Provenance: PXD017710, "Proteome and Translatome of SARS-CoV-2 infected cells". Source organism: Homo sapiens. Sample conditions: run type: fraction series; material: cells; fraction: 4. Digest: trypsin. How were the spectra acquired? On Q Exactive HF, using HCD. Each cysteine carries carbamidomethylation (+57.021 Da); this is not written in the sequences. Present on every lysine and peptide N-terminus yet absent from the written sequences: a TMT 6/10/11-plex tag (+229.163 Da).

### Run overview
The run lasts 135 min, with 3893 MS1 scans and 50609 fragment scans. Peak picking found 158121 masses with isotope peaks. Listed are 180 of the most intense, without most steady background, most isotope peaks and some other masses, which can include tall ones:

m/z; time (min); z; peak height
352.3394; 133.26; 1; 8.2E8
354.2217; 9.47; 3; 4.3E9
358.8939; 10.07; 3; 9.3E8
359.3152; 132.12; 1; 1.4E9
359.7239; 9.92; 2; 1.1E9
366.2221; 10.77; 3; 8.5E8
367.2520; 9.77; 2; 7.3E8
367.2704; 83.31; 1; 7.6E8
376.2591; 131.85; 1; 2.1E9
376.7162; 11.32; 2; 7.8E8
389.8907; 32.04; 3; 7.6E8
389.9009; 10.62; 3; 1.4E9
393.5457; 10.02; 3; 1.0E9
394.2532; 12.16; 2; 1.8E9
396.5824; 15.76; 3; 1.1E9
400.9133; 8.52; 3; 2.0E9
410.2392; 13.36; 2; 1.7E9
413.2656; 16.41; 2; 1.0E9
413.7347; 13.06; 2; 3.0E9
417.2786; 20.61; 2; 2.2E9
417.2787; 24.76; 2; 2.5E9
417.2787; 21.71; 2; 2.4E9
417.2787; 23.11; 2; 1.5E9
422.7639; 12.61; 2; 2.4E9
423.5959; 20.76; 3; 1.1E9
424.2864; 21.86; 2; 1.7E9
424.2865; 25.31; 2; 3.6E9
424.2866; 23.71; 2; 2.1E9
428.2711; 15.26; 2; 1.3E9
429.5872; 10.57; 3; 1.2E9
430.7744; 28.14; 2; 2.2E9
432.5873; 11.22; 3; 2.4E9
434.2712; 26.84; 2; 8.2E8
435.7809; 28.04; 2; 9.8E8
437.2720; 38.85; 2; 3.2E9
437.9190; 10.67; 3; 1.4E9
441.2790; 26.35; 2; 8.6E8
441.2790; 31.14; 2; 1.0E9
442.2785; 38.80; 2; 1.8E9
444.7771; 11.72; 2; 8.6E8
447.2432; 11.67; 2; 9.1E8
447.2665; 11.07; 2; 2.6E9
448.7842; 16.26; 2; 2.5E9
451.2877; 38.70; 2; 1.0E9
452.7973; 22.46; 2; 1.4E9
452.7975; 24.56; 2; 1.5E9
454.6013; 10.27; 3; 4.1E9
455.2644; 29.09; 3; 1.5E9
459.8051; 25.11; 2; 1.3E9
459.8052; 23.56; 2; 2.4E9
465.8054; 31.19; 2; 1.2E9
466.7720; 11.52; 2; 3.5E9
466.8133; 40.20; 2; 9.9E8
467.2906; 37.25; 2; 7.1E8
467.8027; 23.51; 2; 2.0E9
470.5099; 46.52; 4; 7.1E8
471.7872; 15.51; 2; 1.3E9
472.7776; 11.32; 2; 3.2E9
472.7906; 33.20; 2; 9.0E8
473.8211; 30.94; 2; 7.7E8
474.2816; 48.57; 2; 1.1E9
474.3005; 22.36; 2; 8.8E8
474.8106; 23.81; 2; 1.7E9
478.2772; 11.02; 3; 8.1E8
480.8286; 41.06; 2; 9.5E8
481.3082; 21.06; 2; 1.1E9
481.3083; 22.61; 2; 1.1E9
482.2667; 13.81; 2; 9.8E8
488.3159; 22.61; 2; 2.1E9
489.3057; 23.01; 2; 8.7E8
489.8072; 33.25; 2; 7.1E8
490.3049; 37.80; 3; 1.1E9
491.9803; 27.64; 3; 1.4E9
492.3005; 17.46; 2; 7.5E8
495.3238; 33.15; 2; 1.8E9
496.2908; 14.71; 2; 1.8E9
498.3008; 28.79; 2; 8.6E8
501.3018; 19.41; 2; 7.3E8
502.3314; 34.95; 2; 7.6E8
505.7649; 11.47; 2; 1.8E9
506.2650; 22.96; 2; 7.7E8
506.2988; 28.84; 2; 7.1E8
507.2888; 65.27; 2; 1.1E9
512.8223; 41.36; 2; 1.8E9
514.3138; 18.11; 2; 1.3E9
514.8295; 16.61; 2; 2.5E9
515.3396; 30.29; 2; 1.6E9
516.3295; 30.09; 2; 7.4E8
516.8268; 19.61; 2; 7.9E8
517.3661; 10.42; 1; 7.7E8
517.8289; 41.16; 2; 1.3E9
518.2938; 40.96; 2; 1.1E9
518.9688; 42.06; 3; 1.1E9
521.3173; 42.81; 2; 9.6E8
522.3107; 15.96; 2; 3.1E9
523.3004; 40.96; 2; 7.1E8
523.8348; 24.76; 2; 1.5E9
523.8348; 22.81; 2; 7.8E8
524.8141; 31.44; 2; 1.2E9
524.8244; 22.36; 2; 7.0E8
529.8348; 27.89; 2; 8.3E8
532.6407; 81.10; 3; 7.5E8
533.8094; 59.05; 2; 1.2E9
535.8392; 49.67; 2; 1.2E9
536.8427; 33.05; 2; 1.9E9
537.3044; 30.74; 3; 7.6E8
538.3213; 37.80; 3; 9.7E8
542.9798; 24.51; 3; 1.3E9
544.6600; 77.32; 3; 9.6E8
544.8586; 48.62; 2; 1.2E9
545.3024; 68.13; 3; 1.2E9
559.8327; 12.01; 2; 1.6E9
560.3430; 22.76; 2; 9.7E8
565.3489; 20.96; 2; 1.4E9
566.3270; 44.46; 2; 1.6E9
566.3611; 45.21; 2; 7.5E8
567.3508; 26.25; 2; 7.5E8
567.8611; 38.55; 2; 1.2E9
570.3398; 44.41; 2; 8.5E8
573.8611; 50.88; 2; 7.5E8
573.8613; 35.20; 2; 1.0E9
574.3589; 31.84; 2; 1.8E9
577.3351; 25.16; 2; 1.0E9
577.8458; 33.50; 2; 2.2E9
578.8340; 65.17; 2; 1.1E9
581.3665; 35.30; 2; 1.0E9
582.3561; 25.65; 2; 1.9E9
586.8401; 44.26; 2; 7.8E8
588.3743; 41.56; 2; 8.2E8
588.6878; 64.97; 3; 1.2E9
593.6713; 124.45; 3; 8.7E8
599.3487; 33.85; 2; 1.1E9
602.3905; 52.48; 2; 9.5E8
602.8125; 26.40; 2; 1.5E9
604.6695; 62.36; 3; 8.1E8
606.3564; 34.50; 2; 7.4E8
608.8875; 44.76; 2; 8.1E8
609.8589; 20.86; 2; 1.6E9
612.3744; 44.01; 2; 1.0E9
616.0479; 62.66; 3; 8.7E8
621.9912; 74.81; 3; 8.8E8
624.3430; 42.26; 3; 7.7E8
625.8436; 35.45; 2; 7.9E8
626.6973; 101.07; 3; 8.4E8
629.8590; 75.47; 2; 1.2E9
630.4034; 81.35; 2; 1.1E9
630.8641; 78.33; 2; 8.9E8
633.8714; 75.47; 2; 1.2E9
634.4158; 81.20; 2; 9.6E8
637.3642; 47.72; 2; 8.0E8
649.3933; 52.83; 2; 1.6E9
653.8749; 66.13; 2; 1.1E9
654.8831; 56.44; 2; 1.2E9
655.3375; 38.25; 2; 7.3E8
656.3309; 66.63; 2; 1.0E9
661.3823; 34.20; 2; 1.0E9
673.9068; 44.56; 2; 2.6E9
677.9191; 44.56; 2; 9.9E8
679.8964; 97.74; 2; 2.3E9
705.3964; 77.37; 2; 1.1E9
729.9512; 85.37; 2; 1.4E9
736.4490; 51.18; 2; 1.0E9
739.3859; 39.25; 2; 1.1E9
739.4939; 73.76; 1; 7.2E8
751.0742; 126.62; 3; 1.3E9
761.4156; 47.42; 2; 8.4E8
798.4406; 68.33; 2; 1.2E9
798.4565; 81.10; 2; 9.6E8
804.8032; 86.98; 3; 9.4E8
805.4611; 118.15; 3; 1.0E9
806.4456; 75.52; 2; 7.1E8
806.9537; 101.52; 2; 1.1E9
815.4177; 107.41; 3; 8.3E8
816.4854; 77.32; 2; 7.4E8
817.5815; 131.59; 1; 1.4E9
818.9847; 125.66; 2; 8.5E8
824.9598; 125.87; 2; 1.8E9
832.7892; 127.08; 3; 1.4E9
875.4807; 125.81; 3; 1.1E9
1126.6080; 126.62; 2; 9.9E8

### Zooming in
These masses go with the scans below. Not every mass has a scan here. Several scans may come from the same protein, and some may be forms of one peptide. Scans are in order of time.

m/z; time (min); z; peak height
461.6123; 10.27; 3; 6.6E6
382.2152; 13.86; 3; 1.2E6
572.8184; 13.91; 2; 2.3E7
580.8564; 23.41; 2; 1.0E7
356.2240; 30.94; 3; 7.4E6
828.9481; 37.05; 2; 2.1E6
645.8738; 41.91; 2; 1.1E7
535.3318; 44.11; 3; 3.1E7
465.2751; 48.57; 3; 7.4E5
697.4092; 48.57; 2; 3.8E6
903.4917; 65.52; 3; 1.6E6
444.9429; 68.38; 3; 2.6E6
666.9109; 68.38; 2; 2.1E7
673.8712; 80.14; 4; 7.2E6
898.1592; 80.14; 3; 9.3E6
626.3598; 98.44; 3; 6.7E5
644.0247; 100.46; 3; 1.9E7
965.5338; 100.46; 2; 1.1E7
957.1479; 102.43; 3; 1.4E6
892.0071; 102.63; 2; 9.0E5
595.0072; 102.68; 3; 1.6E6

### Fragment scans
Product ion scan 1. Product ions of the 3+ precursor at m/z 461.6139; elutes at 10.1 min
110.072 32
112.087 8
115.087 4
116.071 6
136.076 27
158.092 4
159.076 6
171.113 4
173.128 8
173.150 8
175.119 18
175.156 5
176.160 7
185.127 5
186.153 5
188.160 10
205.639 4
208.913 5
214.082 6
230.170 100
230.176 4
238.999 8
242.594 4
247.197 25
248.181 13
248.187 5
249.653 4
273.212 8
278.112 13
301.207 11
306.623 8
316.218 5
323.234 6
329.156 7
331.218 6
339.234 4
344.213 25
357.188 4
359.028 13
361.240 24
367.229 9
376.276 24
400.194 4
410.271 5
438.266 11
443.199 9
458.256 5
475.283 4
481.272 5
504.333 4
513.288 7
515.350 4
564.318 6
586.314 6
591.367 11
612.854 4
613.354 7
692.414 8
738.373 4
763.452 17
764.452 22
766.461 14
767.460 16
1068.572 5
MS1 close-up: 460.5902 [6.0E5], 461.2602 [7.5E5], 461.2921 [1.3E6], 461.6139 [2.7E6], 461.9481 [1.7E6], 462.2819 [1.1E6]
Proposed sequence: HNQELRK
How sure: 90%
Runners-up: none close
Source protein: Myomegalin (PDE4DIP, Q5VU43)
Assigned peaks:
110.072,imm(H)
112.087,imm(R-NH3)
230.170,tag ion
323.234,y_3 2+
339.234,a_1
367.229,b_1
376.276,y_1
481.272,b_2
515.350,y_2-NH3
738.373,b_4

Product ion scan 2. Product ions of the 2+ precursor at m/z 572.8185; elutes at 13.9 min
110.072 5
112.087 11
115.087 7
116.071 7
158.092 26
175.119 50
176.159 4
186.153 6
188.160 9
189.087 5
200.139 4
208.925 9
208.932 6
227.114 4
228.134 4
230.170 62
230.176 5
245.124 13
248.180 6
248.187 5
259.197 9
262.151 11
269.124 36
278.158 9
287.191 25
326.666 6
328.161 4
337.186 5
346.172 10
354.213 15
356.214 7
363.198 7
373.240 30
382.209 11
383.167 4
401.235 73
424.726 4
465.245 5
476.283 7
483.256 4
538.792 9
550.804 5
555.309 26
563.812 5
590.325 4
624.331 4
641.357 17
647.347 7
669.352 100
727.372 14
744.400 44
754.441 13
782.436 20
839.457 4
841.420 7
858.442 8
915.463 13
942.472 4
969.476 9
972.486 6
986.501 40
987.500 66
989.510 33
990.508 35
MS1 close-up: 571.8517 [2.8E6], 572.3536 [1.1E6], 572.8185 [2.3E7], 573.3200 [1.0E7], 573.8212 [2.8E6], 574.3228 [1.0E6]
Proposed sequence: GNPGNITSR
How sure: 99%
Runners-up: none close
Source protein: 3-ketoacyl-CoA thiolase, peroxisomal (ACAA1, P09110)
Assigned peaks:
112.087,imm(R-NH3)
158.092,y_1-NH3
175.119,y_1
189.087,internal TS
200.139,internal NI-CO
228.134,internal NI
230.170,tag ion
245.124,y_2-NH3
259.197,a_1
262.151,y_2
269.124,internal NPG
287.191,b_1
346.172,y_3-NH3
363.198,y_3
373.240,a_2
382.209,internal PGNI
383.167,internal NPGN
401.235,b_2
476.283,y_4
483.256,internal PGNIT
555.309,b_4
563.812,parent-H2O 2+
590.325,y_5
641.357,a_5
647.347,y_6
669.352,b_5
727.372,y_7-NH3
744.400,y_7
754.441,a_6
782.436,b_6
841.420,y_8-NH3
858.442,y_8

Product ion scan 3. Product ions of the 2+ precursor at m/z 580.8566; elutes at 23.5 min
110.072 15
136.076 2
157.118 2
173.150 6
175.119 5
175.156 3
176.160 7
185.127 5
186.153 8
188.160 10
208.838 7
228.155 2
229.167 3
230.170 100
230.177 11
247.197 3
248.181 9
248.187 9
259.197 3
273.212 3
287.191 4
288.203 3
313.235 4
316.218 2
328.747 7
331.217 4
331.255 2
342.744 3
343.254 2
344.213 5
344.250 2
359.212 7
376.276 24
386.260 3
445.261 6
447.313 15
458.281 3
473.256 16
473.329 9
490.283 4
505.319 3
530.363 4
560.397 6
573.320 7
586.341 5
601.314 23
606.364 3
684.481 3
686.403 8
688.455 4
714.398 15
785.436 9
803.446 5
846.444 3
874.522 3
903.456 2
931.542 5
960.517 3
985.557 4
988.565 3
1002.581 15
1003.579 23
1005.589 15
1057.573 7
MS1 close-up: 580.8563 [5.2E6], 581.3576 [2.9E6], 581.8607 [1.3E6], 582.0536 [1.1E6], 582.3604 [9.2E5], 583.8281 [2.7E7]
Proposed sequence: GGEQLAK
How sure: 99%
Runners-up: none close
Source protein: V-type proton ATPase subunit D (ATP6V1D, Q9Y5K8)
Assigned peaks:
230.170,tag ion
259.197,a_1
287.191,b_1
316.218,a_2
344.213,b_2
376.276,y_1
445.261,a_3
447.313,y_2
473.256,b_3
560.397,y_3
573.320,a_4
601.314,b_4
686.403,a_5
688.455,y_4
714.398,b_5
785.436,b_6
874.522,y_6

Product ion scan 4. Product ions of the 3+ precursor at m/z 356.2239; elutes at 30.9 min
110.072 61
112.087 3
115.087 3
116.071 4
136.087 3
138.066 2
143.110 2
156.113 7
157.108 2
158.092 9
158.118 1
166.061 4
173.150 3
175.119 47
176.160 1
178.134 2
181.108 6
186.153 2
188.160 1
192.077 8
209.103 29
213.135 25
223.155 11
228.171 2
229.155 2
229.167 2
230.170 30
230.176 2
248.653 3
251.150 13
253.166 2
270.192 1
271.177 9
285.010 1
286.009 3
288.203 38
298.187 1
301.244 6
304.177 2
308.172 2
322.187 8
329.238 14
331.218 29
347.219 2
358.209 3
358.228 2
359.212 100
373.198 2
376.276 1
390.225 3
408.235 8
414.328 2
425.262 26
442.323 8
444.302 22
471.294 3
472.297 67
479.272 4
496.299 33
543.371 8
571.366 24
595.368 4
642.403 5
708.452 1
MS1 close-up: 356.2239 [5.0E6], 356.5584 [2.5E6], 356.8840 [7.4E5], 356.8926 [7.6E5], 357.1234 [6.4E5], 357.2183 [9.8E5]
Proposed sequence: ELVAHLR
How sure: 99%
Runners-up: none close
Source protein: Gamma-tubulin complex component 2 (TUBGCP2, Q9BSJ2)
Assigned peaks:
110.072,imm(H)
112.087,imm(R-NH3)
157.108,y_1-H2O
158.092,y_1-NH3
175.119,y_1
181.108,internal AH-CO
209.103,internal AH
213.135,y_3 2+
223.155,internal HL-CO
230.170,tag ion
248.653,y_4 2+
251.150,internal HL
270.192,y_2-H2O
271.177,y_2-NH3
288.203,y_2
298.187,y_5 2+
308.172,internal VAH
322.187,internal AHL
331.218,a_1
359.212,b_1
408.235,y_3-NH3
425.262,y_3
444.302,a_2
472.297,b_2
479.272,y_4-NH3
496.299,y_4
543.371,a_3
571.366,b_3
595.368,y_5
642.403,b_4
708.452,y_6

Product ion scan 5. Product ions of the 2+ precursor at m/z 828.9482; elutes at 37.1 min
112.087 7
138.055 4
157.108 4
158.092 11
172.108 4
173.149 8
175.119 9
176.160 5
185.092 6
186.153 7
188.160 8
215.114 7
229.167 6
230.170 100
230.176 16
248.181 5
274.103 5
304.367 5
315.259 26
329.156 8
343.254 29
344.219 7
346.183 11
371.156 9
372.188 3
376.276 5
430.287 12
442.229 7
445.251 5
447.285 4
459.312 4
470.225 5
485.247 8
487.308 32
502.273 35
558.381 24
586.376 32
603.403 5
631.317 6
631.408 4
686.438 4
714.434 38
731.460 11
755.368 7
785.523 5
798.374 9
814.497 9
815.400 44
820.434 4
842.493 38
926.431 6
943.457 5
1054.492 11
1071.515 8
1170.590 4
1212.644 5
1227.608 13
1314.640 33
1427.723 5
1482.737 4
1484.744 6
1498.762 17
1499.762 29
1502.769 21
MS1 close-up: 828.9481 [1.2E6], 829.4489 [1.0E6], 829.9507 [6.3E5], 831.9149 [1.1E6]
Proposed sequence: LSGVQQPSEGVGGGR
How sure: 99%
Runners-up: none close
Source protein: Conserved oligomeric Golgi complex subunit 4 (COG4, Q9H9E3)
Assigned peaks:
112.087,imm(R-NH3)
157.108,y_1-H2O
158.092,y_1-NH3
175.119,y_1
185.092,internal PS
215.114,y_2-NH3
230.170,tag ion
274.103,internal SEG
315.259,a_1
329.156,y_4-NH3
343.254,b_1
346.183,y_4
371.156,internal PSEG
372.188,internal SGVQ
430.287,b_2
445.251,y_5
459.312,a_3
470.225,internal PSEGV
485.247,y_6-NH3
487.308,b_3
502.273,y_6
558.381,a_4
586.376,b_4
631.317,y_7
686.438,a_5
714.434,b_5
798.374,y_9-NH3
814.497,a_6
815.400,y_9
820.434,parent-NH3 2+
842.493,b_6
926.431,y_10-NH3
943.457,y_10
1054.492,y_11-NH3
1071.515,y_11
1170.590,y_12
1212.644,b_10
1227.608,y_13
1314.640,y_14

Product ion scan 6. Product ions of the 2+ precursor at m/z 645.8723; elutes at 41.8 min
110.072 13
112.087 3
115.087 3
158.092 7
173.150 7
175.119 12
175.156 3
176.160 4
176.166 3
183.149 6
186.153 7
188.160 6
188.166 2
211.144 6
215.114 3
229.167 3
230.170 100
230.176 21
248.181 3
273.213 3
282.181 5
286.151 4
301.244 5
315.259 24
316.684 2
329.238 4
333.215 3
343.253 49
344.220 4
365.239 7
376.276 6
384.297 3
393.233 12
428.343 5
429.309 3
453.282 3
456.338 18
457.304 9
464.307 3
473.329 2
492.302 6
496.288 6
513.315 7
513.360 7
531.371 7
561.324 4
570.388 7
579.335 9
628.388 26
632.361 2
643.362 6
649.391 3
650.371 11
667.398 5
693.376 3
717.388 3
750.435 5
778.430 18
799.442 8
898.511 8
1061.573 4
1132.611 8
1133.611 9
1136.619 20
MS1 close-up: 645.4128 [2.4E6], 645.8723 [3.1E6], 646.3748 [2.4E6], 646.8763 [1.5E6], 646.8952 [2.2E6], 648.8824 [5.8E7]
Proposed sequence: YVSAQPLAGR
How sure: 99%
Runners-up: none close
Source protein: Gamma-tubulin complex component 2 (TUBGCP2, Q9BSJ2)
Assigned peaks:
112.087,imm(R-NH3)
158.092,y_1-NH3
175.119,y_1
215.114,y_2-NH3
230.170,tag ion
282.181,internal PLA
286.151,y_3-NH3
365.239,a_1
393.233,b_1
464.307,a_2
492.302,b_2
496.288,y_5-NH3
513.315,y_5
561.324,b_3-H2O
579.335,b_3
632.361,b_4-H2O
650.371,b_4
750.435,a_5
778.430,b_5
799.442,y_8
898.511,y_9

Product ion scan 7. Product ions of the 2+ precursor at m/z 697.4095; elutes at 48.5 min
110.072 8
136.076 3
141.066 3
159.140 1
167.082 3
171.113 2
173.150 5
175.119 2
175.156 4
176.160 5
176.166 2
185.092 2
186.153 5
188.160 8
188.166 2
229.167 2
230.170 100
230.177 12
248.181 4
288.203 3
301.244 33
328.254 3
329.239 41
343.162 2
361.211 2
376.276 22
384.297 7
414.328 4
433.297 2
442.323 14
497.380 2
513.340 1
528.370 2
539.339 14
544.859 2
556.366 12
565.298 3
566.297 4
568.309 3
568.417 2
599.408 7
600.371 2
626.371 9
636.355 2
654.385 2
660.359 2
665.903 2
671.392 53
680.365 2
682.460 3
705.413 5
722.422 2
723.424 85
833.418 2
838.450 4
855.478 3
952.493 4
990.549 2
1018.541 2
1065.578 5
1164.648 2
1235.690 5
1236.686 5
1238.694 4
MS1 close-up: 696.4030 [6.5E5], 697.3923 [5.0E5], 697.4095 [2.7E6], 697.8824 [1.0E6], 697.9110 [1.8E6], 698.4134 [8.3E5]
Proposed sequence: VINDPSYK
How sure: 99%
Runners-up: none close
Source protein: UDP-glucuronosyltransferase 2B10 (UGT2B10, P36537) (or a close relative)
Assigned peaks:
136.076,imm(Y)
167.082,internal PS-H2O
185.092,internal PS
230.170,tag ion
301.244,a_1
329.239,b_1
343.162,internal IND
376.276,y_1
414.328,a_2
442.323,b_2
528.370,a_3
539.339,y_2
556.366,b_3
626.371,y_3
671.392,b_4
705.413,y_4-H2O
723.424,y_4
838.450,y_5
855.478,b_6
952.493,y_6
990.549,a_7
1018.541,b_7
1065.578,y_7

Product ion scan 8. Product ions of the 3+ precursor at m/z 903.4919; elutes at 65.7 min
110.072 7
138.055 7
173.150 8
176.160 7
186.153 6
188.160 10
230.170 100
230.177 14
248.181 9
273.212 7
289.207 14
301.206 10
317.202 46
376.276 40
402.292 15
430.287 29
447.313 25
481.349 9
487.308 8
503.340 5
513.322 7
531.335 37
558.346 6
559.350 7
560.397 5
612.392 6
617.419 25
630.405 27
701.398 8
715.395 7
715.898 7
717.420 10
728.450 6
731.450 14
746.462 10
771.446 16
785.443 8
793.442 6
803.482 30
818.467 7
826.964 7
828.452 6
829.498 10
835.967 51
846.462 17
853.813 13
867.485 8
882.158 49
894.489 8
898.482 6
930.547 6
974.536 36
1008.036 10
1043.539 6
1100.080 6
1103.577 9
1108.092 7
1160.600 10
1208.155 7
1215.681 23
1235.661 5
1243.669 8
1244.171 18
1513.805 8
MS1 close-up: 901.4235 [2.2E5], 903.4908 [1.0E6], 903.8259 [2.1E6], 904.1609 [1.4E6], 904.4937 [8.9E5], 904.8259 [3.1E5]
Proposed sequence: SITVTQDEGIRPSTTM(ox)EGLAK
How sure: 99%
Runners-up: none close
Source protein: 3-ketoacyl-CoA thiolase, peroxisomal (ACAA1, P09110)
Assigned peaks:
230.170,tag ion
289.207,a_1
317.202,b_1
376.276,y_1
402.292,a_2
430.287,b_2
447.313,y_2
503.340,a_3
513.322,b_3-H2O
531.335,b_3
560.397,y_3
612.392,b_4-H2O
617.419,y_4
630.405,b_4
715.395,b_11 2+
715.898,b_11 2+ 13C
728.450,y_5-H2O
731.450,b_5
746.462,y_5
829.498,y_6-CH4SO
882.158,parent-CH4SO 3+
930.547,y_7-CH4SO
974.536,b_7
1103.577,b_8
1160.600,b_9
1215.681,y_10-CH4SO

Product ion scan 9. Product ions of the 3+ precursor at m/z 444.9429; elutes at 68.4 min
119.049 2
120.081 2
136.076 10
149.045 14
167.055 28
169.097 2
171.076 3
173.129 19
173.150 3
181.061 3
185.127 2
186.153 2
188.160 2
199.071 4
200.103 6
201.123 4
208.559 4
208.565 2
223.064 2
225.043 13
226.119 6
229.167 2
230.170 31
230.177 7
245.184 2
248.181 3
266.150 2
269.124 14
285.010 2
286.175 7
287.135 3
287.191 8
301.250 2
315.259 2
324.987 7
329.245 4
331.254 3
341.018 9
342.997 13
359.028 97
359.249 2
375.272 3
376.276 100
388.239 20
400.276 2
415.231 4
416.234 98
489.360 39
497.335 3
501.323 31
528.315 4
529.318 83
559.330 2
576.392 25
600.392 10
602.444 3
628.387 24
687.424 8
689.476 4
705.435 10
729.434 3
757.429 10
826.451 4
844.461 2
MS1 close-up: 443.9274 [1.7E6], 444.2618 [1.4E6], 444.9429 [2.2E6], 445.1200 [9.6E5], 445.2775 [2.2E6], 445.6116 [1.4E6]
Proposed sequence: GELVESLK
How sure: 99%
Runners-up: none close
Source protein: Lipid droplet-regulating VLDL assembly factor AUP1 (AUP1, Q9Y679) (or a close relative)
Assigned peaks:
173.129,internal SL-CO
201.123,internal SL
230.170,tag ion
245.184,y_2 2+
287.191,b_1
359.249,y_1-NH3
376.276,y_1
388.239,a_2
416.234,b_2
489.360,y_2
501.323,a_3
529.318,b_3
576.392,y_3
600.392,a_4
628.387,b_4
687.424,y_4-H2O
705.435,y_4
729.434,a_5
757.429,b_5
826.451,b_6-H2O
844.461,b_6

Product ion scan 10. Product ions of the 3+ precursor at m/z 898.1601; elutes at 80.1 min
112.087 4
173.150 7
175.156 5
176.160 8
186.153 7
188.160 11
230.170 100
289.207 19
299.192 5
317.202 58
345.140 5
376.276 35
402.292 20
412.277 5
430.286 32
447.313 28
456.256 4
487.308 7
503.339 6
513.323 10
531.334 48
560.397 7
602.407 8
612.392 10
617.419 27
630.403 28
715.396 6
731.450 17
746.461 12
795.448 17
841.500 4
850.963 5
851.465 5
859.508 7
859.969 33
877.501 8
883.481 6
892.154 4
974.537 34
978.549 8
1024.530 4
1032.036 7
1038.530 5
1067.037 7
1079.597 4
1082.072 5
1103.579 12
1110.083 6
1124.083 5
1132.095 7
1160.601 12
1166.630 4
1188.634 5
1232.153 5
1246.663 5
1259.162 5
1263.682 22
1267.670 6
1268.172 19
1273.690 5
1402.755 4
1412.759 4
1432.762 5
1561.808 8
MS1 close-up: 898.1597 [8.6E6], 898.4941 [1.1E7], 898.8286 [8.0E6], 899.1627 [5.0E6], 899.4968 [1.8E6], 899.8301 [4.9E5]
Against scan 8, the neutral mass is about 16.00 Da lighter. The peaks in common include that scan's b_8, b_9, b_11 2+, y_1, y_2, y_3, y_4 and y_5.
Proposed sequence: SITVTQDEGIRPSTTMEGLAK
How sure: 99%
Runners-up: none close
Source protein: 3-ketoacyl-CoA thiolase, peroxisomal (ACAA1, P09110)
Assigned peaks:
112.087,imm(R-NH3)
230.170,tag ion
289.207,a_1
317.202,b_1
345.140,internal TQD
376.276,y_1
402.292,a_2
412.277,b_2-H2O
430.286,b_2
447.313,y_2
456.256,internal EGIR
503.339,a_3
513.323,b_3-H2O
531.334,b_3
560.397,y_3
602.407,a_4
612.392,b_4-H2O
617.419,y_4
630.403,b_4
715.396,b_11 2+
731.450,b_5
746.461,y_5
795.448,y_13 2+
841.500,b_6-H2O
850.963,y_14-H2O 2+
851.465,y_14-H2O 2+ 13C
859.508,b_6
859.969,y_14 2+
877.501,y_6
892.154,parent-H2O 3+
974.537,b_7
978.549,y_7
1032.036,y_17 2+
1038.530,b_17 2+
1067.037,b_18 2+
1079.597,y_8
1103.579,b_8
1132.095,y_19 2+
1160.601,b_9
1166.630,y_9
1188.634,y_20 2+
1246.663,y_10-NH3
1263.682,y_10
1273.690,b_10
1402.755,y_11-NH3
1412.759,b_11-NH3

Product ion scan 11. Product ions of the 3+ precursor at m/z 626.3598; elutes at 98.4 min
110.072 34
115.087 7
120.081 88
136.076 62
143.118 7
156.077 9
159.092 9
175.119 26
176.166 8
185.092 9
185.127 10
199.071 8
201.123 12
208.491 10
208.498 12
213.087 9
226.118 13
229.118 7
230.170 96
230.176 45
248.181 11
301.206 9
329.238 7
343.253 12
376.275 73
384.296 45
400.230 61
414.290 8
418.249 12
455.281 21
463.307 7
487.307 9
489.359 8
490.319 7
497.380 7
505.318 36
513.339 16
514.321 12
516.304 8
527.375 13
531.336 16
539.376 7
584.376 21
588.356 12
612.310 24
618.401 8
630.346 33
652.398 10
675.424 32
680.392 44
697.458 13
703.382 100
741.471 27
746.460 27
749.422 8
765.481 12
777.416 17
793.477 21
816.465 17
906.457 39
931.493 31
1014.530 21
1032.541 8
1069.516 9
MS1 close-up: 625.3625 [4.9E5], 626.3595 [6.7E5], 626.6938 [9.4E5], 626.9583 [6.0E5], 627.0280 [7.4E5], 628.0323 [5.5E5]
Proposed sequence: STLGDLDTVAGLEK
How sure: 99%
Runners-up: none close
Source protein: Myomegalin (PDE4DIP, Q5VU43)
Assigned peaks:
230.170,tag ion
376.275,y_1
418.249,b_2
487.307,y_2-H2O
505.318,y_2
531.336,b_3
588.356,b_4
618.401,y_3
675.424,y_4
703.382,b_5
746.460,y_5
816.465,b_6
931.493,b_7
1014.530,b_8-H2O
1032.541,b_8

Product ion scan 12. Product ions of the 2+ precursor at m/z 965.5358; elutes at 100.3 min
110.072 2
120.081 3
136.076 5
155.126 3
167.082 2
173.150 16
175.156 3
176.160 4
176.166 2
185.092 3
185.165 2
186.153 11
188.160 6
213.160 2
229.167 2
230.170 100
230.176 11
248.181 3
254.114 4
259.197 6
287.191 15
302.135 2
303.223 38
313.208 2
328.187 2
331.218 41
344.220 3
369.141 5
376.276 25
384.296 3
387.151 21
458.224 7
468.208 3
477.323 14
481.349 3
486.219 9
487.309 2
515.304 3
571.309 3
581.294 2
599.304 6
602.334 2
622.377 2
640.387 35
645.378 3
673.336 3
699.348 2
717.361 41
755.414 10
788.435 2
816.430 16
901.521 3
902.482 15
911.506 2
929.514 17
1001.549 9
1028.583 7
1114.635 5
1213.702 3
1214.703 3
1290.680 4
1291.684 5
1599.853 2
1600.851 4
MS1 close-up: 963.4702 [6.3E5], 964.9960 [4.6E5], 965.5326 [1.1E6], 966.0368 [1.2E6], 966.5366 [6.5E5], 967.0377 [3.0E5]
Proposed sequence: TPSSDVLVFDYTK
How sure: 99%
Runners-up: none close
Source protein: Histone-binding protein RBBP7 (RBBP7, Q16576) (or a close relative)
Assigned peaks:
120.081,imm(F)
136.076,imm(Y)
167.082,internal PS-H2O
185.092,internal PS
185.165,internal VL-CO
213.160,internal VL
230.170,tag ion
302.135,internal SDV
303.223,a_1
328.187,internal DVL
331.218,b_1
376.276,y_1
387.151,internal PSSD
477.323,y_2
486.219,internal PSSDV
487.309,a_3
515.304,b_3
599.304,internal PSSDVL
602.334,b_4
622.377,y_3-H2O
640.387,y_3
699.348,b_5-H2O
717.361,b_5
755.414,y_4
788.435,a_6
816.430,b_6
901.521,a_7
902.482,y_5
911.506,b_7-H2O
929.514,b_7
1001.549,y_6
1028.583,b_8
1114.635,y_7
1213.702,y_8
1214.703,y_8 13C
1290.680,b_10
1291.684,b_10 13C
1599.853,y_12
1600.851,y_12 13C

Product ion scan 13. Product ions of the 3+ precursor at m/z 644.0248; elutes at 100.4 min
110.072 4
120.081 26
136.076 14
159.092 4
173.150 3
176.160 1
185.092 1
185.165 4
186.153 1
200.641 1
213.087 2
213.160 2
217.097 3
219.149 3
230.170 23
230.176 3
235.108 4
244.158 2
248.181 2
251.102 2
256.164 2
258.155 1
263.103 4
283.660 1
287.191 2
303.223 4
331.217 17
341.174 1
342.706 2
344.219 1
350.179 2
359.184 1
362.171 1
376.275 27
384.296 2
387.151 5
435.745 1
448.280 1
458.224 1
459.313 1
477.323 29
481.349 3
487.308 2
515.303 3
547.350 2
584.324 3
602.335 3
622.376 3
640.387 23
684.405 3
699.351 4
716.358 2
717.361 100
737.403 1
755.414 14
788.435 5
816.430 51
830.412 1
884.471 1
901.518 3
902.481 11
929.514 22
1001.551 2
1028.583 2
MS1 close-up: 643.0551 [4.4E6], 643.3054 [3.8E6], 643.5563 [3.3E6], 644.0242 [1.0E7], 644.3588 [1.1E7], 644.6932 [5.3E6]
The same neutral mass as scan 12, at another charge and at about the same time. The peaks in common include scan 12's b_7, b_8, y_1, y_2, y_3, y_4, y_5 and y_6.
Proposed sequence: TPSSDVLVFDYTK
How sure: 99%
Runners-up: none close
Source protein: Histone-binding protein RBBP7 (RBBP7, Q16576) (or a close relative)
Assigned peaks:
120.081,imm(F)
136.076,imm(Y)
185.092,internal PS
185.165,internal VL-CO
213.160,internal VL
230.170,tag ion
235.108,internal FD-CO
263.103,internal FD
303.223,a_1
331.217,b_1
362.171,internal VFD
376.275,y_1
387.151,internal PSSD
459.313,y_2-H2O
477.323,y_2
487.308,a_3
515.303,b_3
584.324,b_4-H2O
602.335,b_4
622.376,y_3-H2O
640.387,y_3
699.351,b_5-H2O
717.361,b_5
737.403,y_4-H2O
755.414,y_4
788.435,a_6
816.430,b_6
884.471,y_5-H2O
901.518,a_7
902.481,y_5
929.514,b_7
1001.551,y_6
1028.583,b_8

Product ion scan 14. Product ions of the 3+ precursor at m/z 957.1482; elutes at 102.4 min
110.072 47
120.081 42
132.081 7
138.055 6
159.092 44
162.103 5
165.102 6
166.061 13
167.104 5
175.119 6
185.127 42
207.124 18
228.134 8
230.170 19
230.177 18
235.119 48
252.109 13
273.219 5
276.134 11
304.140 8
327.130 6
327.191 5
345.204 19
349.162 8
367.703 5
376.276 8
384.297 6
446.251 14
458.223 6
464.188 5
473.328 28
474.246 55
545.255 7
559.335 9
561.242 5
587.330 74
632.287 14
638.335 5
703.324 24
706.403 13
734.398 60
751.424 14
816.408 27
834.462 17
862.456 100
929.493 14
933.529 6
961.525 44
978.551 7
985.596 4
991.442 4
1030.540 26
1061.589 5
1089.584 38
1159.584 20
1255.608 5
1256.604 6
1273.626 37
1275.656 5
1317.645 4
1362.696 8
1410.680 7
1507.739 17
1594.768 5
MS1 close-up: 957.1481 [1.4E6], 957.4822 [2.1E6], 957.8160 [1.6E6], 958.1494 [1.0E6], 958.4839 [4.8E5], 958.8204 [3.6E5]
Proposed sequence: DEIFQVHWSPHNETILASSGTDR with an M+1 precursor
How sure: 55%
Runners-up: none close
Source protein: Histone-binding protein RBBP7 (RBBP7, Q16576), if the peptide is right
Assigned peaks:
110.072,imm(H)
120.081,imm(F)
159.092,imm(W)
175.119,y_1
207.124,internal PH-CO
228.134,internal QV
230.170,tag ion
235.119,internal PH
252.109,internal HN
276.134,internal FQ
345.204,b_1
349.162,internal PHN
446.251,a_2
474.246,b_2
559.335,a_3
587.330,b_3
706.403,a_4
734.398,b_4
834.462,a_5
862.456,b_5
933.529,a_6
961.525,b_6

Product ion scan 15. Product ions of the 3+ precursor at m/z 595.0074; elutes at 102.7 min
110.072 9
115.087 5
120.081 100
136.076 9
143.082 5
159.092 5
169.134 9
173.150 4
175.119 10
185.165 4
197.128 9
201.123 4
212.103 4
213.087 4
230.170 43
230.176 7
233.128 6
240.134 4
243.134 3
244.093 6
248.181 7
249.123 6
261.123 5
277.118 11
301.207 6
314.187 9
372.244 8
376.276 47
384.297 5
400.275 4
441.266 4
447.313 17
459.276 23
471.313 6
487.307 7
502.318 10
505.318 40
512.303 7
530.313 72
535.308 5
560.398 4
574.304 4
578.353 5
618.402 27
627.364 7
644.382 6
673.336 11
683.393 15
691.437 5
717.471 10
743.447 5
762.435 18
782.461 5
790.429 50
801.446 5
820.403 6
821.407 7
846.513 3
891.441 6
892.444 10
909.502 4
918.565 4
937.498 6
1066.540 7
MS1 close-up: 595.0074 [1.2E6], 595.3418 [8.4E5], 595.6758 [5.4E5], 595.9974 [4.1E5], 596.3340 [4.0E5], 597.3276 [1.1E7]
Proposed sequence: AASAPYFEVLEK
How sure: 99%
Runners-up: none close
Source protein: Gamma-tubulin complex component 2 (TUBGCP2, Q9BSJ2)
Assigned peaks:
120.081,imm(F)
136.076,imm(Y)
230.170,tag ion
233.128,internal PY-CO
243.134,internal LE
249.123,internal FE-CO
261.123,internal PY
277.118,internal FE
301.207,b_1
372.244,b_2
376.276,y_1
441.266,b_3-H2O
459.276,b_3
487.307,y_2-H2O
502.318,a_4
505.318,y_2
512.303,b_4-H2O
530.313,b_4
618.402,y_3
627.364,b_5
717.471,y_4
762.435,a_6
790.429,b_6
846.513,y_5
909.502,a_7
937.498,b_7
1066.540,b_8
Another precursor seems to contribute: VAAPDVVVPTLDTVR (3+, m/z 594.35): y_1 175.119, b_2 400.275, b_3 471.313, b_5 683.393, b_6 782.461, y_7 801.446

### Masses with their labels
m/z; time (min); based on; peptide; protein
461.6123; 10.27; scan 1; HNQELRK; PDE4DIP
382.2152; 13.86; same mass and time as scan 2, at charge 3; GNPGNITSR; ACAA1
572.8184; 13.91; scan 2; GNPGNITSR; ACAA1
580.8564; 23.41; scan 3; GGEQLAK; ATP6V1D
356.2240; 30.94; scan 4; ELVAHLR; TUBGCP2
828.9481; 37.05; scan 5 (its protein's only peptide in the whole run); LSGVQQPSEGVGGGR; COG4 (rests on one peptide)
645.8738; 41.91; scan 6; YVSAQPLAGR; TUBGCP2
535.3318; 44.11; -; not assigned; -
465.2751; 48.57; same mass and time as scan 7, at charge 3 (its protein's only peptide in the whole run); VINDPSYK; UGT2B10 (or a close relative) (rests on one peptide)
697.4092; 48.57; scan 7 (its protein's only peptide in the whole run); VINDPSYK; UGT2B10 (or a close relative) (rests on one peptide)
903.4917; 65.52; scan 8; SITVTQDEGIRPSTTM(ox)EGLAK; ACAA1
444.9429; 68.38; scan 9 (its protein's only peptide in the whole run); GELVESLK; AUP1 (or a close relative) (rests on one peptide)
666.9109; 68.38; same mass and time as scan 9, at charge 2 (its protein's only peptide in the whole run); GELVESLK; AUP1 (or a close relative) (rests on one peptide)
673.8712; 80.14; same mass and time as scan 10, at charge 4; SITVTQDEGIRPSTTMEGLAK; ACAA1
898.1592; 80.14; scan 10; SITVTQDEGIRPSTTMEGLAK; ACAA1
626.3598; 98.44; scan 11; STLGDLDTVAGLEK; PDE4DIP
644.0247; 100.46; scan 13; TPSSDVLVFDYTK; RBBP7 (or a close relative)
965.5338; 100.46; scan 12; TPSSDVLVFDYTK; RBBP7 (or a close relative)
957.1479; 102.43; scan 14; DEIFQVHWSPHNETILASSGTDR with an M+1 precursor (uncertain); RBBP7, if the peptide is right
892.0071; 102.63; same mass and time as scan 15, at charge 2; AASAPYFEVLEK; TUBGCP2
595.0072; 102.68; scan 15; AASAPYFEVLEK; TUBGCP2

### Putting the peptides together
- Scans 1 and 11: 2 peptides of Myomegalin (PDE4DIP, Q5VU43). These scans cover residues 396-402 and 740-753 of its 2346 residues.
- Scans 2, 8 and 10: 2 peptides of 3-ketoacyl-CoA thiolase, peroxisomal (ACAA1, P09110). These scans cover residues 159-167 and 239-259 of its 424 residues.
- Scans 4, 6 and 15: 3 peptides of Gamma-tubulin complex component 2 (TUBGCP2, Q9BSJ2). These scans cover residues 232-241, 382-393 and 508-514 of its 902 residues.